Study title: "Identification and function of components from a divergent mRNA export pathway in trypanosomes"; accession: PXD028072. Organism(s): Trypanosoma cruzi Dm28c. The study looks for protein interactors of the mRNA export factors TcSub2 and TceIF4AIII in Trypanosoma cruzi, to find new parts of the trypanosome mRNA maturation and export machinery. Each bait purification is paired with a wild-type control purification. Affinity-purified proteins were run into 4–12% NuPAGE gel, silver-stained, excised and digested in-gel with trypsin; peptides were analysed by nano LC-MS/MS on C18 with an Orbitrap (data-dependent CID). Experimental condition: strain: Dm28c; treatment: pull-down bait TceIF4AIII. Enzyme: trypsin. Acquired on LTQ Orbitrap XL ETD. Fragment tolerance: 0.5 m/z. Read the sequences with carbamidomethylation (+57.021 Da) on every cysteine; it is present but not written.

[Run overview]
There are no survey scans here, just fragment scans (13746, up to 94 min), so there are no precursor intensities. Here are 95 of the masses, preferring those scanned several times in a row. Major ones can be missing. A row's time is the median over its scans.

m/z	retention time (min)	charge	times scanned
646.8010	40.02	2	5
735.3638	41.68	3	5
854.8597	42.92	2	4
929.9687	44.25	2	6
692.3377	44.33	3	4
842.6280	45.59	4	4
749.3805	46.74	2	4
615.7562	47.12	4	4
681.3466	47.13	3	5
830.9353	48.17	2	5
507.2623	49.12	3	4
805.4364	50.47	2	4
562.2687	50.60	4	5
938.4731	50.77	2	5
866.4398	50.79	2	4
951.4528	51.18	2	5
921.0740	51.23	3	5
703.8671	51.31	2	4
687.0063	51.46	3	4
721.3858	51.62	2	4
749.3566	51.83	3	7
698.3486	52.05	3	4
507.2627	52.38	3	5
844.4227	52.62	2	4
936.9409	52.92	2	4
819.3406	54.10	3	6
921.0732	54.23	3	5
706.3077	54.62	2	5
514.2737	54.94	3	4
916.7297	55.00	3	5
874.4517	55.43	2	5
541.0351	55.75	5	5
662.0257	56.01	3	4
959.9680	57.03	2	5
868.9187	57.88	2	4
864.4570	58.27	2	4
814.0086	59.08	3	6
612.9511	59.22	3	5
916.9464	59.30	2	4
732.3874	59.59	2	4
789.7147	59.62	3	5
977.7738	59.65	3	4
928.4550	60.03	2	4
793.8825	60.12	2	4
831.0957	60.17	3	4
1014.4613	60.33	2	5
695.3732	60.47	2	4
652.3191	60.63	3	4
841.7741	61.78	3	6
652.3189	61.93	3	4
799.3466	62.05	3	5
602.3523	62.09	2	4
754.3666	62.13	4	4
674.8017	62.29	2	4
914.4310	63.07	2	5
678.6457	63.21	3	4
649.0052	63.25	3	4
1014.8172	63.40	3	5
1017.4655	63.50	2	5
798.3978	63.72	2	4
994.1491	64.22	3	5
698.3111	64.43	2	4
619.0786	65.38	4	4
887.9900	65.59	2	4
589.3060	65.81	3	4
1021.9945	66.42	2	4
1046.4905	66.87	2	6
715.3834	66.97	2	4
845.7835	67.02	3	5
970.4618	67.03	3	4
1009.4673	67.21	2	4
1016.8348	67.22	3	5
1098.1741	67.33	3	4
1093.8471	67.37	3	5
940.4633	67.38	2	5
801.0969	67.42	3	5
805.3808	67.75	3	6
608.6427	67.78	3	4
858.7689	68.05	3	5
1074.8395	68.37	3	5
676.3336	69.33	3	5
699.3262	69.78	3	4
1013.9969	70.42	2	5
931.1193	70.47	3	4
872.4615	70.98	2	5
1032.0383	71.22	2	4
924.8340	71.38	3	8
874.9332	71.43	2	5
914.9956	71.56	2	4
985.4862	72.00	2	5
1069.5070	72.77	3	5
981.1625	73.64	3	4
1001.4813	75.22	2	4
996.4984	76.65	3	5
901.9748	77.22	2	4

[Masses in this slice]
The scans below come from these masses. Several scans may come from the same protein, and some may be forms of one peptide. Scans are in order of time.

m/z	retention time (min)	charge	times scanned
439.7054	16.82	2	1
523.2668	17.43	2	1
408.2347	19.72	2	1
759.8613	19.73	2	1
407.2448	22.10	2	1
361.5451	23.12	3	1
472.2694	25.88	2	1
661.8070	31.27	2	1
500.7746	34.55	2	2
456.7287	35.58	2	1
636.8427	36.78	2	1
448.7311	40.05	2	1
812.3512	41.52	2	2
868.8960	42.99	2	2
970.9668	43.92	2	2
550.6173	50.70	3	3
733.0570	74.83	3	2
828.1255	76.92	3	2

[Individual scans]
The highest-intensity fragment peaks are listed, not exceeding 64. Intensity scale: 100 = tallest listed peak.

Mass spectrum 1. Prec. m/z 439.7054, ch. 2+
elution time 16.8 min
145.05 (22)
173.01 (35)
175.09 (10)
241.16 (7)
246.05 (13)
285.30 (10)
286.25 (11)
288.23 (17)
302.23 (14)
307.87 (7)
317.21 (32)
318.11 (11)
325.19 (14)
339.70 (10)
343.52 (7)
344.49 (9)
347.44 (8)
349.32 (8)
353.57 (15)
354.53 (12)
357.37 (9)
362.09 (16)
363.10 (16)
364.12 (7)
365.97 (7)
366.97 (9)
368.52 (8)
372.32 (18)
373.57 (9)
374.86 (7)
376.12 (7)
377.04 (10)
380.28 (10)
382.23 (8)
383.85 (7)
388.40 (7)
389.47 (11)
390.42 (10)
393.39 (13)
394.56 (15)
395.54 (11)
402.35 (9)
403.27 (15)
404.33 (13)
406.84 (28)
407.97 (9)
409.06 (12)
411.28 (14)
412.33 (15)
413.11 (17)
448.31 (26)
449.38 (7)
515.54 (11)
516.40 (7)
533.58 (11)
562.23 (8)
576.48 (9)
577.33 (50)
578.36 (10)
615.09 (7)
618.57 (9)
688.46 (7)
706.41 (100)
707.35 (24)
Possible peptides:
- TAEEMAAR (very strong, 99%)
From: RNA helicase (TCDM_07268, V5BEY7)
Assignments: [(175.09, "y1"), (317.21, "y3"), (448.31, "y4"), (577.33, "y5"), (706.41, "y6"), (389.47, "y7 2+"), (173.01, "b2"), (302.23, "b3"), (562.23, "b5"), (688.46, "y6-H2O"), (145.05, "a2"), (449.38, "y4 isotope"), (578.36, "y5 isotope"), (707.35, "y6 isotope")]

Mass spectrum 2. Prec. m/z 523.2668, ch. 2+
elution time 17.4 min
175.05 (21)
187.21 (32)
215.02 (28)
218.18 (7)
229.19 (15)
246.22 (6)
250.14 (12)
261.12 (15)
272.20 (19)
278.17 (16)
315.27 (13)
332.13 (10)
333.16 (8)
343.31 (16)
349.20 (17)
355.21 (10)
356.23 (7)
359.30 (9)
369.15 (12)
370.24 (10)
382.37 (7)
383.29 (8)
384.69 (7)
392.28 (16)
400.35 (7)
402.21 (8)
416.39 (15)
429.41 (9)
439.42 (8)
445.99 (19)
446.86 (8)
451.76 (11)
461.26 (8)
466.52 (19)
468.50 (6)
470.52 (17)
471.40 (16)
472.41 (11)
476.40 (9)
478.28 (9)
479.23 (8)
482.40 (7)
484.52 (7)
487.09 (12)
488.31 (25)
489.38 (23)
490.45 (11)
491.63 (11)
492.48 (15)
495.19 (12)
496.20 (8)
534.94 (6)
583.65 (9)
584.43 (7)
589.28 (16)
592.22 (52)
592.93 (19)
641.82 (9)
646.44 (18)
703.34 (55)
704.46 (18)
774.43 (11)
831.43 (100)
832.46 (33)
Possible peptides:
- TLGAGGAGGAGEK (very strong, 99%)
From: Putative proteasome activator protein pa26 (C3747_62g182, A0A2V2WSB8)
Assignments: [(333.16, "y3"), (461.26, "y5"), (589.28, "y7"), (646.44, "y8"), (703.34, "y9"), (774.43, "y10"), (831.43, "y11"), (416.39, "y11 2+"), (272.20, "b3"), (343.31, "b4"), (400.35, "b5"), (382.37, "b5-H2O"), (187.21, "a2"), (704.46, "y9 isotope"), (832.46, "y11 isotope")]

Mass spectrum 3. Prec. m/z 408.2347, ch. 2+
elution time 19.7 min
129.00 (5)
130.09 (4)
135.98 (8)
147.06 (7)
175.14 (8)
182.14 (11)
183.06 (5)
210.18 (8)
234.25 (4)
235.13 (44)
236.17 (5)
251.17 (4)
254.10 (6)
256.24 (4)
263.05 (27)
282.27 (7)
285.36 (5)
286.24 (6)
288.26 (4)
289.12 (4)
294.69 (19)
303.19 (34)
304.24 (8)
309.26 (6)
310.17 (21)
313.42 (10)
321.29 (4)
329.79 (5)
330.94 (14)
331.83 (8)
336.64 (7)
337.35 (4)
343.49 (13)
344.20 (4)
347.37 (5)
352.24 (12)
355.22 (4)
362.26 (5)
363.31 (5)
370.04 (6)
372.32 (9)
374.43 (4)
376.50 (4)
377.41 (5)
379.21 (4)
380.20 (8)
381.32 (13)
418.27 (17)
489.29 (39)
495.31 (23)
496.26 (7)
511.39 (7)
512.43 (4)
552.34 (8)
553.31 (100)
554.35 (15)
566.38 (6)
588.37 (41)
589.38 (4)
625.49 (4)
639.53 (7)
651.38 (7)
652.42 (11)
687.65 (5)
Possible peptides:
- QVVADGVK (very strong, 99%)
From: Putative 60S ribosomal protein L9 (C3747_104g112, A0A2V2ULX3)
Assignments: [(147.06, "y1"), (303.19, "y3"), (418.27, "y4"), (489.29, "y5"), (588.37, "y6"), (294.69, "y6 2+"), (210.18, "b2-H2O"), (309.26, "b3-H2O"), (310.17, "b3-NH3"), (380.20, "b4-H2O"), (381.32, "b4-NH3"), (495.31, "b5-H2O"), (552.34, "b6-H2O"), (553.31, "b6-NH3"), (651.38, "b7-H2O"), (652.42, "b7-NH3"), (554.35, "b6-NH3 isotope"), (589.38, "y6 isotope")]

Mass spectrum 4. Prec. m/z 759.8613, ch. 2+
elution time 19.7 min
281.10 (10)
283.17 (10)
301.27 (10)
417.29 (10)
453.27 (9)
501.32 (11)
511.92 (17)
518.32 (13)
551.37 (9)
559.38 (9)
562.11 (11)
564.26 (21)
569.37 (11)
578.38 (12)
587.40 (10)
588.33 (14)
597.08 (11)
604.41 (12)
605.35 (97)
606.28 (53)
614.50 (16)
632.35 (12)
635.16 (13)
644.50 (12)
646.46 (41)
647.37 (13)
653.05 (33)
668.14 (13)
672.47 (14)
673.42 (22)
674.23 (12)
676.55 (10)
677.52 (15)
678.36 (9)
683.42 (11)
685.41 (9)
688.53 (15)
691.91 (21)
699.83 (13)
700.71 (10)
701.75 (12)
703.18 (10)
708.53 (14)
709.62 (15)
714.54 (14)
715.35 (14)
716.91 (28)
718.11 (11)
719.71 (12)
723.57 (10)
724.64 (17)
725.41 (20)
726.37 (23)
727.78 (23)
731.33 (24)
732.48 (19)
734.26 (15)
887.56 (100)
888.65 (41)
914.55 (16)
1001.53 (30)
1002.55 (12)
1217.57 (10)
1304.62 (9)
Possible peptides:
- TISSENPNASTNQR (very strong, 99%)
From: Heat shock protein DNAJ (TCDM_01954, V5BN28)
Assignments: [(417.29, "y3"), (605.35, "y5"), (887.56, "y8"), (1001.53, "y9"), (1217.57, "y11"), (1304.62, "y12"), (653.05, "y12 2+"), (709.62, "y13 2+"), (632.35, "b6"), (914.55, "b9"), (587.40, "y5-H2O"), (588.33, "y5-NH3"), (604.41, "a6"), (518.32, "b5 or y4"), (888.65, "y8 isotope"), (1002.55, "y9 isotope")]

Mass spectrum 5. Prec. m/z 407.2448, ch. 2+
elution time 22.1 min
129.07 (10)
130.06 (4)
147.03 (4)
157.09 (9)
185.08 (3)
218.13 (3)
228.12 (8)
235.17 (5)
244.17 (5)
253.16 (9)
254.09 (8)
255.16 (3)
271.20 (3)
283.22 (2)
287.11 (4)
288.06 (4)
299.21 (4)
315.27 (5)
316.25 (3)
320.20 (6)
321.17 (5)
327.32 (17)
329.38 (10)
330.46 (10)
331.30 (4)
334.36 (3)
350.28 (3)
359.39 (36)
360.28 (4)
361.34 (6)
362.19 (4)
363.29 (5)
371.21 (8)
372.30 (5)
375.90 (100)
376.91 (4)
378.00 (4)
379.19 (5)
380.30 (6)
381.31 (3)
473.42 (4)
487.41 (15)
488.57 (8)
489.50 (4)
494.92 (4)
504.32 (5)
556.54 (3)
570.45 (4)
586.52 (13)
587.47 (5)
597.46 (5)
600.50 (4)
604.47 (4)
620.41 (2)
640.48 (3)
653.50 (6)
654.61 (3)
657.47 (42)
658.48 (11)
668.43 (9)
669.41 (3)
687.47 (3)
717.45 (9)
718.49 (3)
Possible peptides:
- GVAVTAAPK (very strong, 99%)
From: Ribosomal protein L13 (TCDM_02783, V5B599)
Assignments: [(147.03, "y1"), (315.27, "y3"), (487.41, "y5"), (586.52, "y6"), (657.47, "y7"), (329.38, "y7 2+"), (157.09, "b2"), (228.12, "b3"), (327.32, "b4"), (570.45, "b7"), (640.48, "y7-NH3"), (129.07, "a2 or y1-H2O"), (587.47, "y6 isotope"), (658.48, "y7 isotope")]

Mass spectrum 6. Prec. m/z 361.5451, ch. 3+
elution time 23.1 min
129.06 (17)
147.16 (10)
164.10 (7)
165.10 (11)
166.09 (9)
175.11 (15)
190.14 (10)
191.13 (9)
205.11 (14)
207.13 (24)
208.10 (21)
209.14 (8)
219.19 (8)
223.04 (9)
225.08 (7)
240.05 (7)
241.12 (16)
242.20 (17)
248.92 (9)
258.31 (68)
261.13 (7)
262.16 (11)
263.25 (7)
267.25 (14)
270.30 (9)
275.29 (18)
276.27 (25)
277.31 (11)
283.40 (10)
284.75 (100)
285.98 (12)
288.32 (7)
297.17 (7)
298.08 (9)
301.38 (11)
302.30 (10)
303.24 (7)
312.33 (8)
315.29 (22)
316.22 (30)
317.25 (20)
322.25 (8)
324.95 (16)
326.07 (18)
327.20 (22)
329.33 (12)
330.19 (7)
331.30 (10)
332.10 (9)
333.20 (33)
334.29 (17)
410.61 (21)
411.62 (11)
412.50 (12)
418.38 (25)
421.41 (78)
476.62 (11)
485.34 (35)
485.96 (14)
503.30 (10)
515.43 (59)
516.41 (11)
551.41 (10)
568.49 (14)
Possible peptides:
- LKPNDPASLK (very strong, 99%)
From: Uncharacterized protein (TCDM_09288, V5AQD0)
Assignments: [(147.16, "y1"), (418.38, "y4"), (515.43, "y5"), (258.31, "y5 2+"), (421.41, "y8 2+"), (485.34, "y9 2+"), (568.49, "b5"), (284.75, "b5 2+"), (333.20, "b6 2+"), (242.20, "b2 or y2-H2O"), (412.50, "b8 2+ or y8-H2O 2+"), (516.41, "y5 isotope")]

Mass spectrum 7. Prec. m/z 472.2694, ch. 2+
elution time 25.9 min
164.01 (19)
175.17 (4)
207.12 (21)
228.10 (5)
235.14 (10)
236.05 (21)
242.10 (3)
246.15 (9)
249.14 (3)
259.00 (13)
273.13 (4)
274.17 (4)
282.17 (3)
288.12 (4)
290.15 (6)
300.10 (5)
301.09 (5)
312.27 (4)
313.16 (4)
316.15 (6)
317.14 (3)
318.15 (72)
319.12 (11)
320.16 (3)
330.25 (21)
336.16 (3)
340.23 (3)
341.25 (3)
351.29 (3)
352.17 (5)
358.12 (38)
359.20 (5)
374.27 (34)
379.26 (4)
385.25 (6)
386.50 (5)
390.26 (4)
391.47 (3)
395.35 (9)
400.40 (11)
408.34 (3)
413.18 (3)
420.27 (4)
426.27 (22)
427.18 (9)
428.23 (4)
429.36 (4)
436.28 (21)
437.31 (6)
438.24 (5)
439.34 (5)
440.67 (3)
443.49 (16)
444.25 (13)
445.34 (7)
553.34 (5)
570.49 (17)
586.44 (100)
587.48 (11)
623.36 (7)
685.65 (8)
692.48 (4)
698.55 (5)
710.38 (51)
Possible peptides:
- GSNVLVQAR (very strong, 99%)
From: RNA helicase (TCDM_07268, V5BEY7)
Assignments: [(175.17, "y1"), (246.15, "y2"), (374.27, "y3"), (586.44, "y5"), (400.40, "y7 2+"), (259.00, "b3"), (358.12, "b4"), (570.49, "b6"), (698.55, "b7"), (242.10, "b3-NH3"), (340.23, "b4-H2O"), (341.25, "b4-NH3"), (553.34, "b6-NH3"), (330.25, "a4"), (359.20, "b4 isotope"), (587.48, "y5 isotope")]

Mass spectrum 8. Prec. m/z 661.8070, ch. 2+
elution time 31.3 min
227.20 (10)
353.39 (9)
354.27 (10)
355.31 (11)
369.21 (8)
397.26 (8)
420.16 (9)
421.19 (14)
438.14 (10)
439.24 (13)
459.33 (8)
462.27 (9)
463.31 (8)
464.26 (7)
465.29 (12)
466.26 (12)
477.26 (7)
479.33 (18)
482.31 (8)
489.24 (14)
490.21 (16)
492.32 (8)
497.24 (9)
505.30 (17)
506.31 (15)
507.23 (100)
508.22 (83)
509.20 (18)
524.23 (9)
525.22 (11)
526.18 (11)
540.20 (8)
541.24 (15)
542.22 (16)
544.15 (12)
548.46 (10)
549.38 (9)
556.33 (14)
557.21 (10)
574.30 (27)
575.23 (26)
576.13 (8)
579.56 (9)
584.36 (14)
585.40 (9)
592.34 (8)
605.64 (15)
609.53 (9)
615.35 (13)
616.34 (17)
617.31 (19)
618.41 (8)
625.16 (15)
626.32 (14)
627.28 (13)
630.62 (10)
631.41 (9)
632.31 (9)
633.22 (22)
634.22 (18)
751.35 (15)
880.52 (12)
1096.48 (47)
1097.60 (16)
Possible peptides:
- ILSEECCNIGK (strong, 90%)
From: Acyl-CoA dehydrogenase (TCDM_08205, V5BCS4)
Assignments: [(751.35, "y6"), (880.52, "y7"), (505.30, "y8 2+"), (1096.48, "y9"), (227.20, "b2"), (574.30, "y5-NH3"), (1097.60, "y9 isotope")]

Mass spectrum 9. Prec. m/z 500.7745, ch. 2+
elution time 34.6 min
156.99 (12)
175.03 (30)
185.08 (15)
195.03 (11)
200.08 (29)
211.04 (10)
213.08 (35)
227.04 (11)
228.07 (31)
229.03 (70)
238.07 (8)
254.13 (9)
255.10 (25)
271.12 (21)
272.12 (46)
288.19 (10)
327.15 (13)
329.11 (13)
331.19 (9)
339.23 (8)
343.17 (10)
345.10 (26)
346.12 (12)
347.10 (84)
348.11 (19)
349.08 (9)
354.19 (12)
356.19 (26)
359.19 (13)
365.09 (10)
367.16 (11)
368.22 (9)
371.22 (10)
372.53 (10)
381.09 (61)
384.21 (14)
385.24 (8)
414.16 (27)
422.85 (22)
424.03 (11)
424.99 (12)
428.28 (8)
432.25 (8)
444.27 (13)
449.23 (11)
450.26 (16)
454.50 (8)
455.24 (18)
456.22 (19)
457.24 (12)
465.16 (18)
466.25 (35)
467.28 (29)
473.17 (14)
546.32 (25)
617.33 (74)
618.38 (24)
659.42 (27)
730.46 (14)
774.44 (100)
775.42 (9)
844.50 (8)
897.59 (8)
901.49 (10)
Possible peptides:
- VGNIEEAIR (very strong, 99%)
From: Clathrin heavy chain (TCDM_03193, V5BJW2)
Assignments: [(175.03, "y1"), (288.19, "y2"), (359.19, "y3"), (617.33, "y5"), (730.46, "y6"), (844.50, "y7"), (422.85, "y7 2+"), (901.49, "y8"), (156.99, "b2"), (271.12, "b3"), (384.21, "b4"), (254.13, "b3-NH3"), (367.16, "b4-NH3"), (618.38, "y5 isotope")]

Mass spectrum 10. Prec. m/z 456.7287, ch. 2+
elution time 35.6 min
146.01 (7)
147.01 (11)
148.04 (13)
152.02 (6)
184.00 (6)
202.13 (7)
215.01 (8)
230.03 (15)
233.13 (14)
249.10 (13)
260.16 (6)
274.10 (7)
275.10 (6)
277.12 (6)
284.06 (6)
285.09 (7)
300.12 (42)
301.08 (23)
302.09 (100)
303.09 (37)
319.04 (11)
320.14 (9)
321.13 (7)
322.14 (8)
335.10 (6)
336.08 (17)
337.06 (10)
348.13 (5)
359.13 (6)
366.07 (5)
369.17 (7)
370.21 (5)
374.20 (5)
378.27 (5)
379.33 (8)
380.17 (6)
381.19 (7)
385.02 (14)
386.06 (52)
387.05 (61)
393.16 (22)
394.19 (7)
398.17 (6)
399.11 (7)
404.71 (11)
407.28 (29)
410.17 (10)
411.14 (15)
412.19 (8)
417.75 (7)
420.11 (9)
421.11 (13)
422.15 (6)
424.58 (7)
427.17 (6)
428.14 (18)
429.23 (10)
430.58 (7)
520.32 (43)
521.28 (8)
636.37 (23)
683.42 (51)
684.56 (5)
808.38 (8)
Possible peptides:
- NDYIM[+15.9949]LK (very strong, 99%)
From: Ribosomal protein L13 (TCDM_02783, V5B599)
Assignments: [(147.01, "y1"), (260.16, "y2"), (407.28, "y3"), (520.32, "y4"), (683.42, "y5"), (230.03, "b2"), (393.16, "b3"), (202.13, "a2"), (394.19, "b3 isotope"), (521.28, "y4 isotope"), (684.56, "y5 isotope")]

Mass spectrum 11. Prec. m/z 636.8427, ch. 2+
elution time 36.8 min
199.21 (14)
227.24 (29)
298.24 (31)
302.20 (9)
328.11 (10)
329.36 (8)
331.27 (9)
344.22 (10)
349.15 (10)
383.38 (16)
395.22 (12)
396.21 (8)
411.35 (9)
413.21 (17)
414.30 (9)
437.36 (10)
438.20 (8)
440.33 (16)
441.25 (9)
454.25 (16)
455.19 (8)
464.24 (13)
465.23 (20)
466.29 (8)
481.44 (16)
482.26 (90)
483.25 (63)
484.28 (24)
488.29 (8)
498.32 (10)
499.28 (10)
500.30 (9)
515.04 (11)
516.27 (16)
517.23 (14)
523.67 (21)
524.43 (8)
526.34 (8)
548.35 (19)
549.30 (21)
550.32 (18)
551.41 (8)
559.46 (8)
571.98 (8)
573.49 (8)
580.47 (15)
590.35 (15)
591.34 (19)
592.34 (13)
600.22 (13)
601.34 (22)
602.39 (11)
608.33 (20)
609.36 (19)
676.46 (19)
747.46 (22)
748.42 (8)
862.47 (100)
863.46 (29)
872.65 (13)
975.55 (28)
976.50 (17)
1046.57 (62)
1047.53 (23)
Possible peptides:
- LLAIDAQNTDAK (very strong, 99%)
From: peptidylprolyl isomerase (C4B63_157g28, A0A2V2UN91)
Assignments: [(548.35, "y5"), (676.46, "y6"), (747.46, "y7"), (862.47, "y8"), (975.55, "y9"), (488.29, "y9 2+"), (1046.57, "y10"), (580.47, "y11 2+"), (227.24, "b2"), (298.24, "b3"), (411.35, "b4"), (526.34, "b5"), (199.21, "a2"), (383.38, "a4"), (498.32, "a5"), (748.42, "y7 isotope"), (863.46, "y8 isotope"), (976.50, "y9 isotope"), (1047.53, "y10 isotope")]

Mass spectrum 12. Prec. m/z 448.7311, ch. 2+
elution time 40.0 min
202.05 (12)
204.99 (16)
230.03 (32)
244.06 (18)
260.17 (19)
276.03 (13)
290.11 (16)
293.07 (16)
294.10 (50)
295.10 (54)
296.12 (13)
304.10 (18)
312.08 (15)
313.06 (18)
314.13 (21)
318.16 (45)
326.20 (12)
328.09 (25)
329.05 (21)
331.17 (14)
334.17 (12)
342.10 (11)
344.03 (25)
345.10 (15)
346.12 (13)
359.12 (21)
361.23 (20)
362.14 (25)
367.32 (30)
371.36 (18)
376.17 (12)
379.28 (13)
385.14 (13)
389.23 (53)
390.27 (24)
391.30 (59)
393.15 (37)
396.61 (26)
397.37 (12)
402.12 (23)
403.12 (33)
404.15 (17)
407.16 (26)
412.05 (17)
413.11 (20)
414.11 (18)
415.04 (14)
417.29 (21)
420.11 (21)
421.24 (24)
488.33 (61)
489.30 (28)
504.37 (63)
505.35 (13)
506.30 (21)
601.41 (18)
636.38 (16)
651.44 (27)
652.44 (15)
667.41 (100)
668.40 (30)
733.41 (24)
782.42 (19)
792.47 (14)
Compared with scan 10, the neutral mass is about 16.00 Da lighter. Shared peaks include that scan's b2, b3 and y2. Moved by the same mass: scan 10's y3 to 391.30, y4 to 504.37, y5 to 667.41.
Possible peptides:
- NDYIMLK (very strong, 98%)
From: Ribosomal protein L13 (TCDM_02783, V5B599)
Assignments: [(260.17, "y2"), (391.30, "y3"), (504.37, "y4"), (667.41, "y5"), (782.42, "y6"), (230.03, "b2"), (393.15, "b3"), (506.30, "b4"), (376.17, "b3-NH3"), (202.05, "a2"), (505.35, "y4 isotope"), (668.40, "y5 isotope")]

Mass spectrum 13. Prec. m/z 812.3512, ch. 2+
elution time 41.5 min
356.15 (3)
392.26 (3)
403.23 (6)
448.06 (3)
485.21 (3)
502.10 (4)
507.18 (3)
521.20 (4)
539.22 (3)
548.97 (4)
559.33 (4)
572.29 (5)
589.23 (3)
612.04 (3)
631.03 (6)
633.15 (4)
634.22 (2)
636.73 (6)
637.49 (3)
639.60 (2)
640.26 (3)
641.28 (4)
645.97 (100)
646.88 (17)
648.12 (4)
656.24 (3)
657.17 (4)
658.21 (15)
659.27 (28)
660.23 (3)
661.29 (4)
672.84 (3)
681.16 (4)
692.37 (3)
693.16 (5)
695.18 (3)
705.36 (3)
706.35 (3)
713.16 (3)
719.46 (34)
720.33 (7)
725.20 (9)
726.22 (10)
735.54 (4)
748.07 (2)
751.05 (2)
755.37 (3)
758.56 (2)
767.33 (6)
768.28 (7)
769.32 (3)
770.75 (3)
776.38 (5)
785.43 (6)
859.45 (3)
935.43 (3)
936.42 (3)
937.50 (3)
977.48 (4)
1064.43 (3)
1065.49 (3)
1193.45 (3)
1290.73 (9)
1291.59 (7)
Possible peptides:
- DAFPEEESCGVVER (very strong, 99%)
From: Putative proteasome activator protein pa26 (C3747_62g182, A0A2V2WSB8)
Assignments: [(559.33, "y5"), (719.46, "y6"), (935.43, "y8"), (1064.43, "y9"), (1290.73, "y11"), (645.97, "y11 2+"), (1065.49, "b9"), (661.29, "a6"), (720.33, "y6 isotope"), (1291.59, "y11 isotope")]

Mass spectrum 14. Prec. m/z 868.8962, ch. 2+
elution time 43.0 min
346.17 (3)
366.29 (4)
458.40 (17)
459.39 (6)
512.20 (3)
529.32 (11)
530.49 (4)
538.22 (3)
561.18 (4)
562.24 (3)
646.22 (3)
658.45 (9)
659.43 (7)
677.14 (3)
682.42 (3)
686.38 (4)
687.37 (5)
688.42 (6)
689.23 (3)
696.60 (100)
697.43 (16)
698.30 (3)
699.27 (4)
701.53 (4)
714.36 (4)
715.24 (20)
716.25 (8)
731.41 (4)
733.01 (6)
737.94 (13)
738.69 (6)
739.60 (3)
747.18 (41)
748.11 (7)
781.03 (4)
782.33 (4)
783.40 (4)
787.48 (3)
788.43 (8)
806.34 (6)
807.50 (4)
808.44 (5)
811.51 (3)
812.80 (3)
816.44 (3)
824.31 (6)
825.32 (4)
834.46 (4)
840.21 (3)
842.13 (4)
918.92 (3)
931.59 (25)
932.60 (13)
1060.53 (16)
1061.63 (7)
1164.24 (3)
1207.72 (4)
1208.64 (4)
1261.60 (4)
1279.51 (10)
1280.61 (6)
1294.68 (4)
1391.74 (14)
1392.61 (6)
Possible peptides:
- DETPSFEGSEEAPITK (weak, 50%)
- DETPSFEGSEEAPLTK (weak, 50%)
Mass alone cannot separate the I and L versions.
From: Peptidase family M20/M25/M40 (ECC02_013032, A0A7J6XIN1)
Assignments for the first candidate: [(458.40, "y4"), (529.32, "y5"), (658.45, "y6"), (787.48, "y7"), (931.59, "y9"), (1060.53, "y10"), (1207.72, "y11"), (1294.68, "y12"), (1391.74, "y13"), (696.60, "y13 2+"), (747.18, "y14 2+"), (811.51, "y15 2+"), (346.17, "b3"), (806.34, "b7"), (1279.51, "b12"), (737.94, "y14-H2O 2+"), (512.20, "b5-H2O"), (788.43, "b7-H2O"), (1261.60, "b12-H2O"), (459.39, "y4 isotope"), (530.49, "y5 isotope"), (932.60, "y9 isotope"), (1061.63, "y10 isotope"), (1280.61, "b12 isotope"), (1392.61, "y13 isotope")]

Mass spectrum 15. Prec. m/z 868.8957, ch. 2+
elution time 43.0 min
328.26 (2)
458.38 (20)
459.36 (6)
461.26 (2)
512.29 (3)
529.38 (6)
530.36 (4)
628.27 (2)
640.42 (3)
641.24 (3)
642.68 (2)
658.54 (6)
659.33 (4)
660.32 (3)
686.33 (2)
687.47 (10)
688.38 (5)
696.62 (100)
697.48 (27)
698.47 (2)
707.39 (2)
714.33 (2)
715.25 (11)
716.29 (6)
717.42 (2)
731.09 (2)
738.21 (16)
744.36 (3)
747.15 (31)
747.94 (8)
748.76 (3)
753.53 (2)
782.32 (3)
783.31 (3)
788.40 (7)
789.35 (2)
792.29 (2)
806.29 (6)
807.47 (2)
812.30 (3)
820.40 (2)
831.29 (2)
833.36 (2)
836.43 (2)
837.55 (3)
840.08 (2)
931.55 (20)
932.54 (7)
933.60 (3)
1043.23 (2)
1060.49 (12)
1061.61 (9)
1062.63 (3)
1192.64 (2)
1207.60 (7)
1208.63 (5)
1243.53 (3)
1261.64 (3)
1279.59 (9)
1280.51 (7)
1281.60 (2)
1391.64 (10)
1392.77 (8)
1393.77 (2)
Possible peptides:
- DETPSFEGSEEAPITK (weak, 50%)
- DETPSFEGSEEAPLTK (weak, 50%)
Mass alone cannot separate the I and L versions.
From: Peptidase family M20/M25/M40 (ECC02_013032, A0A7J6XIN1)
Assignments for the first candidate: [(458.38, "y4"), (529.38, "y5"), (658.54, "y6"), (931.55, "y9"), (1060.49, "y10"), (1207.60, "y11"), (1391.64, "y13"), (696.62, "y13 2+"), (747.15, "y14 2+"), (806.29, "b7"), (1279.59, "b12"), (640.42, "y6-H2O"), (687.47, "y13-H2O 2+"), (738.21, "y14-H2O 2+"), (328.26, "b3-H2O"), (788.40, "b7-H2O"), (1261.64, "b12-H2O"), (459.36, "y4 isotope"), (789.35, "b7-H2O isotope"), (807.47, "b7 isotope"), (1061.61, "y10 isotope"), (1280.51, "b12 isotope"), (1392.77, "y13 isotope")]

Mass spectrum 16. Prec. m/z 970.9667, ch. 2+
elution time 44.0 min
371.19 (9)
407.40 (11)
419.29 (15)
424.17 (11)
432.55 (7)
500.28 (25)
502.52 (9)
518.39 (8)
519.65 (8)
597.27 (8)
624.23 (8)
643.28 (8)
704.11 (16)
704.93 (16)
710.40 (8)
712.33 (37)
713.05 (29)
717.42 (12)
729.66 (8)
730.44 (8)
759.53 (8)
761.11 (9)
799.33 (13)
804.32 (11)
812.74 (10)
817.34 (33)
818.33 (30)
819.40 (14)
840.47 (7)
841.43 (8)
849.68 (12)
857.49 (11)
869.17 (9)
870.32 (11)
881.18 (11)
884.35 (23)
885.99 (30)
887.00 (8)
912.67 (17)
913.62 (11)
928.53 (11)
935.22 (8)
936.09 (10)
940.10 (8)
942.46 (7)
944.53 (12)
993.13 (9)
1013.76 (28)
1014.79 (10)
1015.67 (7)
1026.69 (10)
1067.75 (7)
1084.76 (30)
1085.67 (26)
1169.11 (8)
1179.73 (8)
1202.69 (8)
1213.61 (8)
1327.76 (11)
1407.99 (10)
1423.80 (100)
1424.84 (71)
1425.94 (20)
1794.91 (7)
Possible peptides:
- AVSMEPNQATTTYDLTAK (very strong, 99%)
From: Ribosomal protein L13 (TCDM_02783, V5B599)
Assignments: [(432.55, "y4"), (710.40, "y6"), (912.67, "y8"), (1013.76, "y9"), (1084.76, "y10"), (1423.80, "y13"), (885.99, "y16 2+"), (518.39, "b5"), (729.66, "b7"), (857.49, "b8"), (928.53, "b9"), (1794.91, "b17"), (1067.75, "y10-NH3"), (371.19, "b4-H2O"), (500.28, "b5-H2O"), (597.27, "b6-H2O"), (840.47, "b8-NH3"), (1213.61, "b12-H2O"), (712.33, "b7-NH3 or y13 2+"), (913.62, "y8 isotope"), (1014.79, "y9 isotope"), (1085.67, "y10 isotope"), (1424.84, "y13 isotope")]

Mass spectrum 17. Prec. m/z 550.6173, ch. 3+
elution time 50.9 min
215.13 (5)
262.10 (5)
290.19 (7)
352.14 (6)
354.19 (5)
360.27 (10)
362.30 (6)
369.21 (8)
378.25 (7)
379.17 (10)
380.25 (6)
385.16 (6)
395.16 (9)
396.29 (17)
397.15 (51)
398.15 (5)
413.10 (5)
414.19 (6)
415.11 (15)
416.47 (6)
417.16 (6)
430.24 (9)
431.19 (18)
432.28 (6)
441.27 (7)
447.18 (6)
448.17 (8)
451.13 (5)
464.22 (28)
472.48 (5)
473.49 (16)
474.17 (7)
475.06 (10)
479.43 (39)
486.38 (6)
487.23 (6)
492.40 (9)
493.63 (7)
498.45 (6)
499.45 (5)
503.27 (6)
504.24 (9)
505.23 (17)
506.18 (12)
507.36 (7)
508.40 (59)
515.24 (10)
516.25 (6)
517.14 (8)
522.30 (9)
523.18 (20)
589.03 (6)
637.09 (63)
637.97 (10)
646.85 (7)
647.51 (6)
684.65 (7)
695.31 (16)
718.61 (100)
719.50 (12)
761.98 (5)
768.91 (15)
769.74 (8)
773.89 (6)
Possible peptides:
- ITYPEDVEVSVKDR (very strong, 99%)
From: Putative 60S ribosomal protein L9 (C3747_104g112, A0A2V2ULX3)
Assignments: [(290.19, "y2"), (517.14, "y4"), (637.09, "y11 2+"), (718.61, "y12 2+"), (479.43, "y12 3+"), (768.91, "y13 2+"), (215.13, "b2"), (378.25, "b3"), (475.06, "b4"), (360.27, "b3-H2O or b6 2+")]

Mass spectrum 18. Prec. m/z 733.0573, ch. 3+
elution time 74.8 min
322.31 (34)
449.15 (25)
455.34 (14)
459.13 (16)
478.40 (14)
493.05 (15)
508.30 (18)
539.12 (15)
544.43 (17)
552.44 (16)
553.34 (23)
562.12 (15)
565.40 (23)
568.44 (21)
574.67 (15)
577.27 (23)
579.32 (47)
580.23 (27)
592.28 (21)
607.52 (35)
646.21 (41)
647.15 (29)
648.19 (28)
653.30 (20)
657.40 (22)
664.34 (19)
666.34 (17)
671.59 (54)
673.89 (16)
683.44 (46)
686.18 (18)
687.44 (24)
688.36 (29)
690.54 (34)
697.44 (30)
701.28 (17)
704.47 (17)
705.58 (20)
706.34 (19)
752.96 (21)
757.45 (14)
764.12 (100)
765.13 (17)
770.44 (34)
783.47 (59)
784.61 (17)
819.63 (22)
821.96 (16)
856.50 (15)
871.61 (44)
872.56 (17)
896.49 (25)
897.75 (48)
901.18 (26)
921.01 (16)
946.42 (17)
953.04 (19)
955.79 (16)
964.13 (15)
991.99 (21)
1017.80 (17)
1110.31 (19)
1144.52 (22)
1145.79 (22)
Possible peptides:
- SQGITALFPVQALTYEAIM[+15.9949]K (strong, 90%)
From: RNA helicase (TCDM_07268, V5BEY7)
Assignments: [(478.40, "y4"), (607.52, "y5"), (770.44, "y6"), (871.61, "y7"), (493.05, "y8 2+"), (690.54, "y12 2+"), (764.12, "y13 2+"), (991.99, "y18 2+"), (671.59, "b7"), (664.34, "b13 2+"), (897.75, "y16-H2O 2+ or b9-H2O"), (872.56, "y7 isotope")]

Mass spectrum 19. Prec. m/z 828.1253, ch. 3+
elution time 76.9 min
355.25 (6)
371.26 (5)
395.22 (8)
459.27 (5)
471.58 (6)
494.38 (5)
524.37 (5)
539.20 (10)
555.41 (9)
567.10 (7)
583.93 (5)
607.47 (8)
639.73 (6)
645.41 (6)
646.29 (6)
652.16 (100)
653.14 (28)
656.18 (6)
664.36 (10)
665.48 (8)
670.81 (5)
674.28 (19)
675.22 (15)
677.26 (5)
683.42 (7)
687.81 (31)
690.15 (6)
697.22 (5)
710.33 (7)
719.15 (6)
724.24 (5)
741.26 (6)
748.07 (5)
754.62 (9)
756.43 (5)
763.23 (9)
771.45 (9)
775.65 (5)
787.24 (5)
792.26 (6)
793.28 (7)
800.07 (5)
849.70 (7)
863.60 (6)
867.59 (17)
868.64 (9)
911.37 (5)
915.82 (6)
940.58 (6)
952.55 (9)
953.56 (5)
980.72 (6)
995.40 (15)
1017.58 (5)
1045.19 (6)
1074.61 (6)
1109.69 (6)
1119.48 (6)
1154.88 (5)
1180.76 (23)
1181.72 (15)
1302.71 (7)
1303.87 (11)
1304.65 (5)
Possible peptides:
- EVVEPVTILEAPPM[+15.9949]VVVGIVGYR (very strong, 99%)
From: Ribosomal protein L13 (TCDM_02783, V5B599)
Assignments: [(395.22, "y3"), (494.38, "y4"), (607.47, "y5"), (664.36, "y6"), (763.23, "y7"), (1302.71, "y12"), (652.16, "y12 2+"), (915.82, "y17 2+"), (754.62, "b7"), (867.59, "b8"), (980.72, "b9"), (1109.69, "b10"), (1180.76, "b11"), (995.40, "b19 2+"), (1154.88, "b22 2+"), (952.55, "a9"), (687.81, "y13 2+ or b13 2+"), (868.64, "b8 isotope"), (1181.72, "b11 isotope")]

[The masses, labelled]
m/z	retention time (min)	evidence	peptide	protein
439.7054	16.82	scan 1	TAEEMAAR	RNA helicase (V5BEY7)
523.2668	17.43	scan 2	TLGAGGAGGAGEK	Putative proteasome activator protein pa26 (A0A2V2WSB8)
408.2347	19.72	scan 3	QVVADGVK	Putative 60S ribosomal protein L9 (A0A2V2ULX3)
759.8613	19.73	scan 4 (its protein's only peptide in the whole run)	TISSENPNASTNQR	Heat shock protein DNAJ (V5BN28) (rests on one peptide)
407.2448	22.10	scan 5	GVAVTAAPK	Ribosomal protein L13 (V5B599)
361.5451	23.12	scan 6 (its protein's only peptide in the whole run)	LKPNDPASLK	Uncharacterized protein (V5AQD0) (rests on one peptide)
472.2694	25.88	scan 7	GSNVLVQAR	RNA helicase (V5BEY7)
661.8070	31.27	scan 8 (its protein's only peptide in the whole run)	ILSEECCNIGK	Acyl-CoA dehydrogenase (V5BCS4) (rests on one peptide)
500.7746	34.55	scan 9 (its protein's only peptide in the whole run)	VGNIEEAIR	Clathrin heavy chain (V5BJW2) (rests on one peptide)
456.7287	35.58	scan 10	NDYIM[+15.9949]LK	Ribosomal protein L13 (V5B599)
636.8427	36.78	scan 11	LLAIDAQNTDAK	peptidylprolyl isomerase (A0A2V2UN91)
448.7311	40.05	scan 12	NDYIMLK	Ribosomal protein L13 (V5B599)
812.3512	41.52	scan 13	DAFPEEESCGVVER	Putative proteasome activator protein pa26 (A0A2V2WSB8)
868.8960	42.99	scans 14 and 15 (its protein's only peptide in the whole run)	DETPSFEGSEEAPITK (I or L uncertain)	Peptidase family M20/M25/M40 (A0A7J6XIN1) (rests on one peptide)
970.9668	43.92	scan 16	AVSMEPNQATTTYDLTAK	Ribosomal protein L13 (V5B599)
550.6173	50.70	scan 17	ITYPEDVEVSVKDR	Putative 60S ribosomal protein L9 (A0A2V2ULX3)
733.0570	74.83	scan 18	SQGITALFPVQALTYEAIM[+15.9949]K	RNA helicase (V5BEY7)
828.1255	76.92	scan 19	EVVEPVTILEAPPM[+15.9949]VVVGIVGYR	Ribosomal protein L13 (V5B599)

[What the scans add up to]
- Scans 1, 7 and 18: 3 peptides of RNA helicase (TCDM_07268, V5BEY7). These scans cover residues 5-12 and 67-95 of its 616 residues.
- Scans 2 and 13: 2 peptides of Putative proteasome activator protein pa26 (C3747_62g182, A0A2V2WSB8). These scans cover residues 14-27 and 124-136 of its 235 residues.
- Scans 3 and 17: 2 peptides of Putative 60S ribosomal protein L9 (C3747_104g112, A0A2V2ULX3). These scans cover residues 9-22 and 122-129 of its 189 residues.
- Scans 5, 10, 12, 16 and 19: 4 peptides of Ribosomal protein L13 (TCDM_02783, V5B599). These scans cover residues 108-130, 330-347, 363-369 and 453-461 of its 465 residues.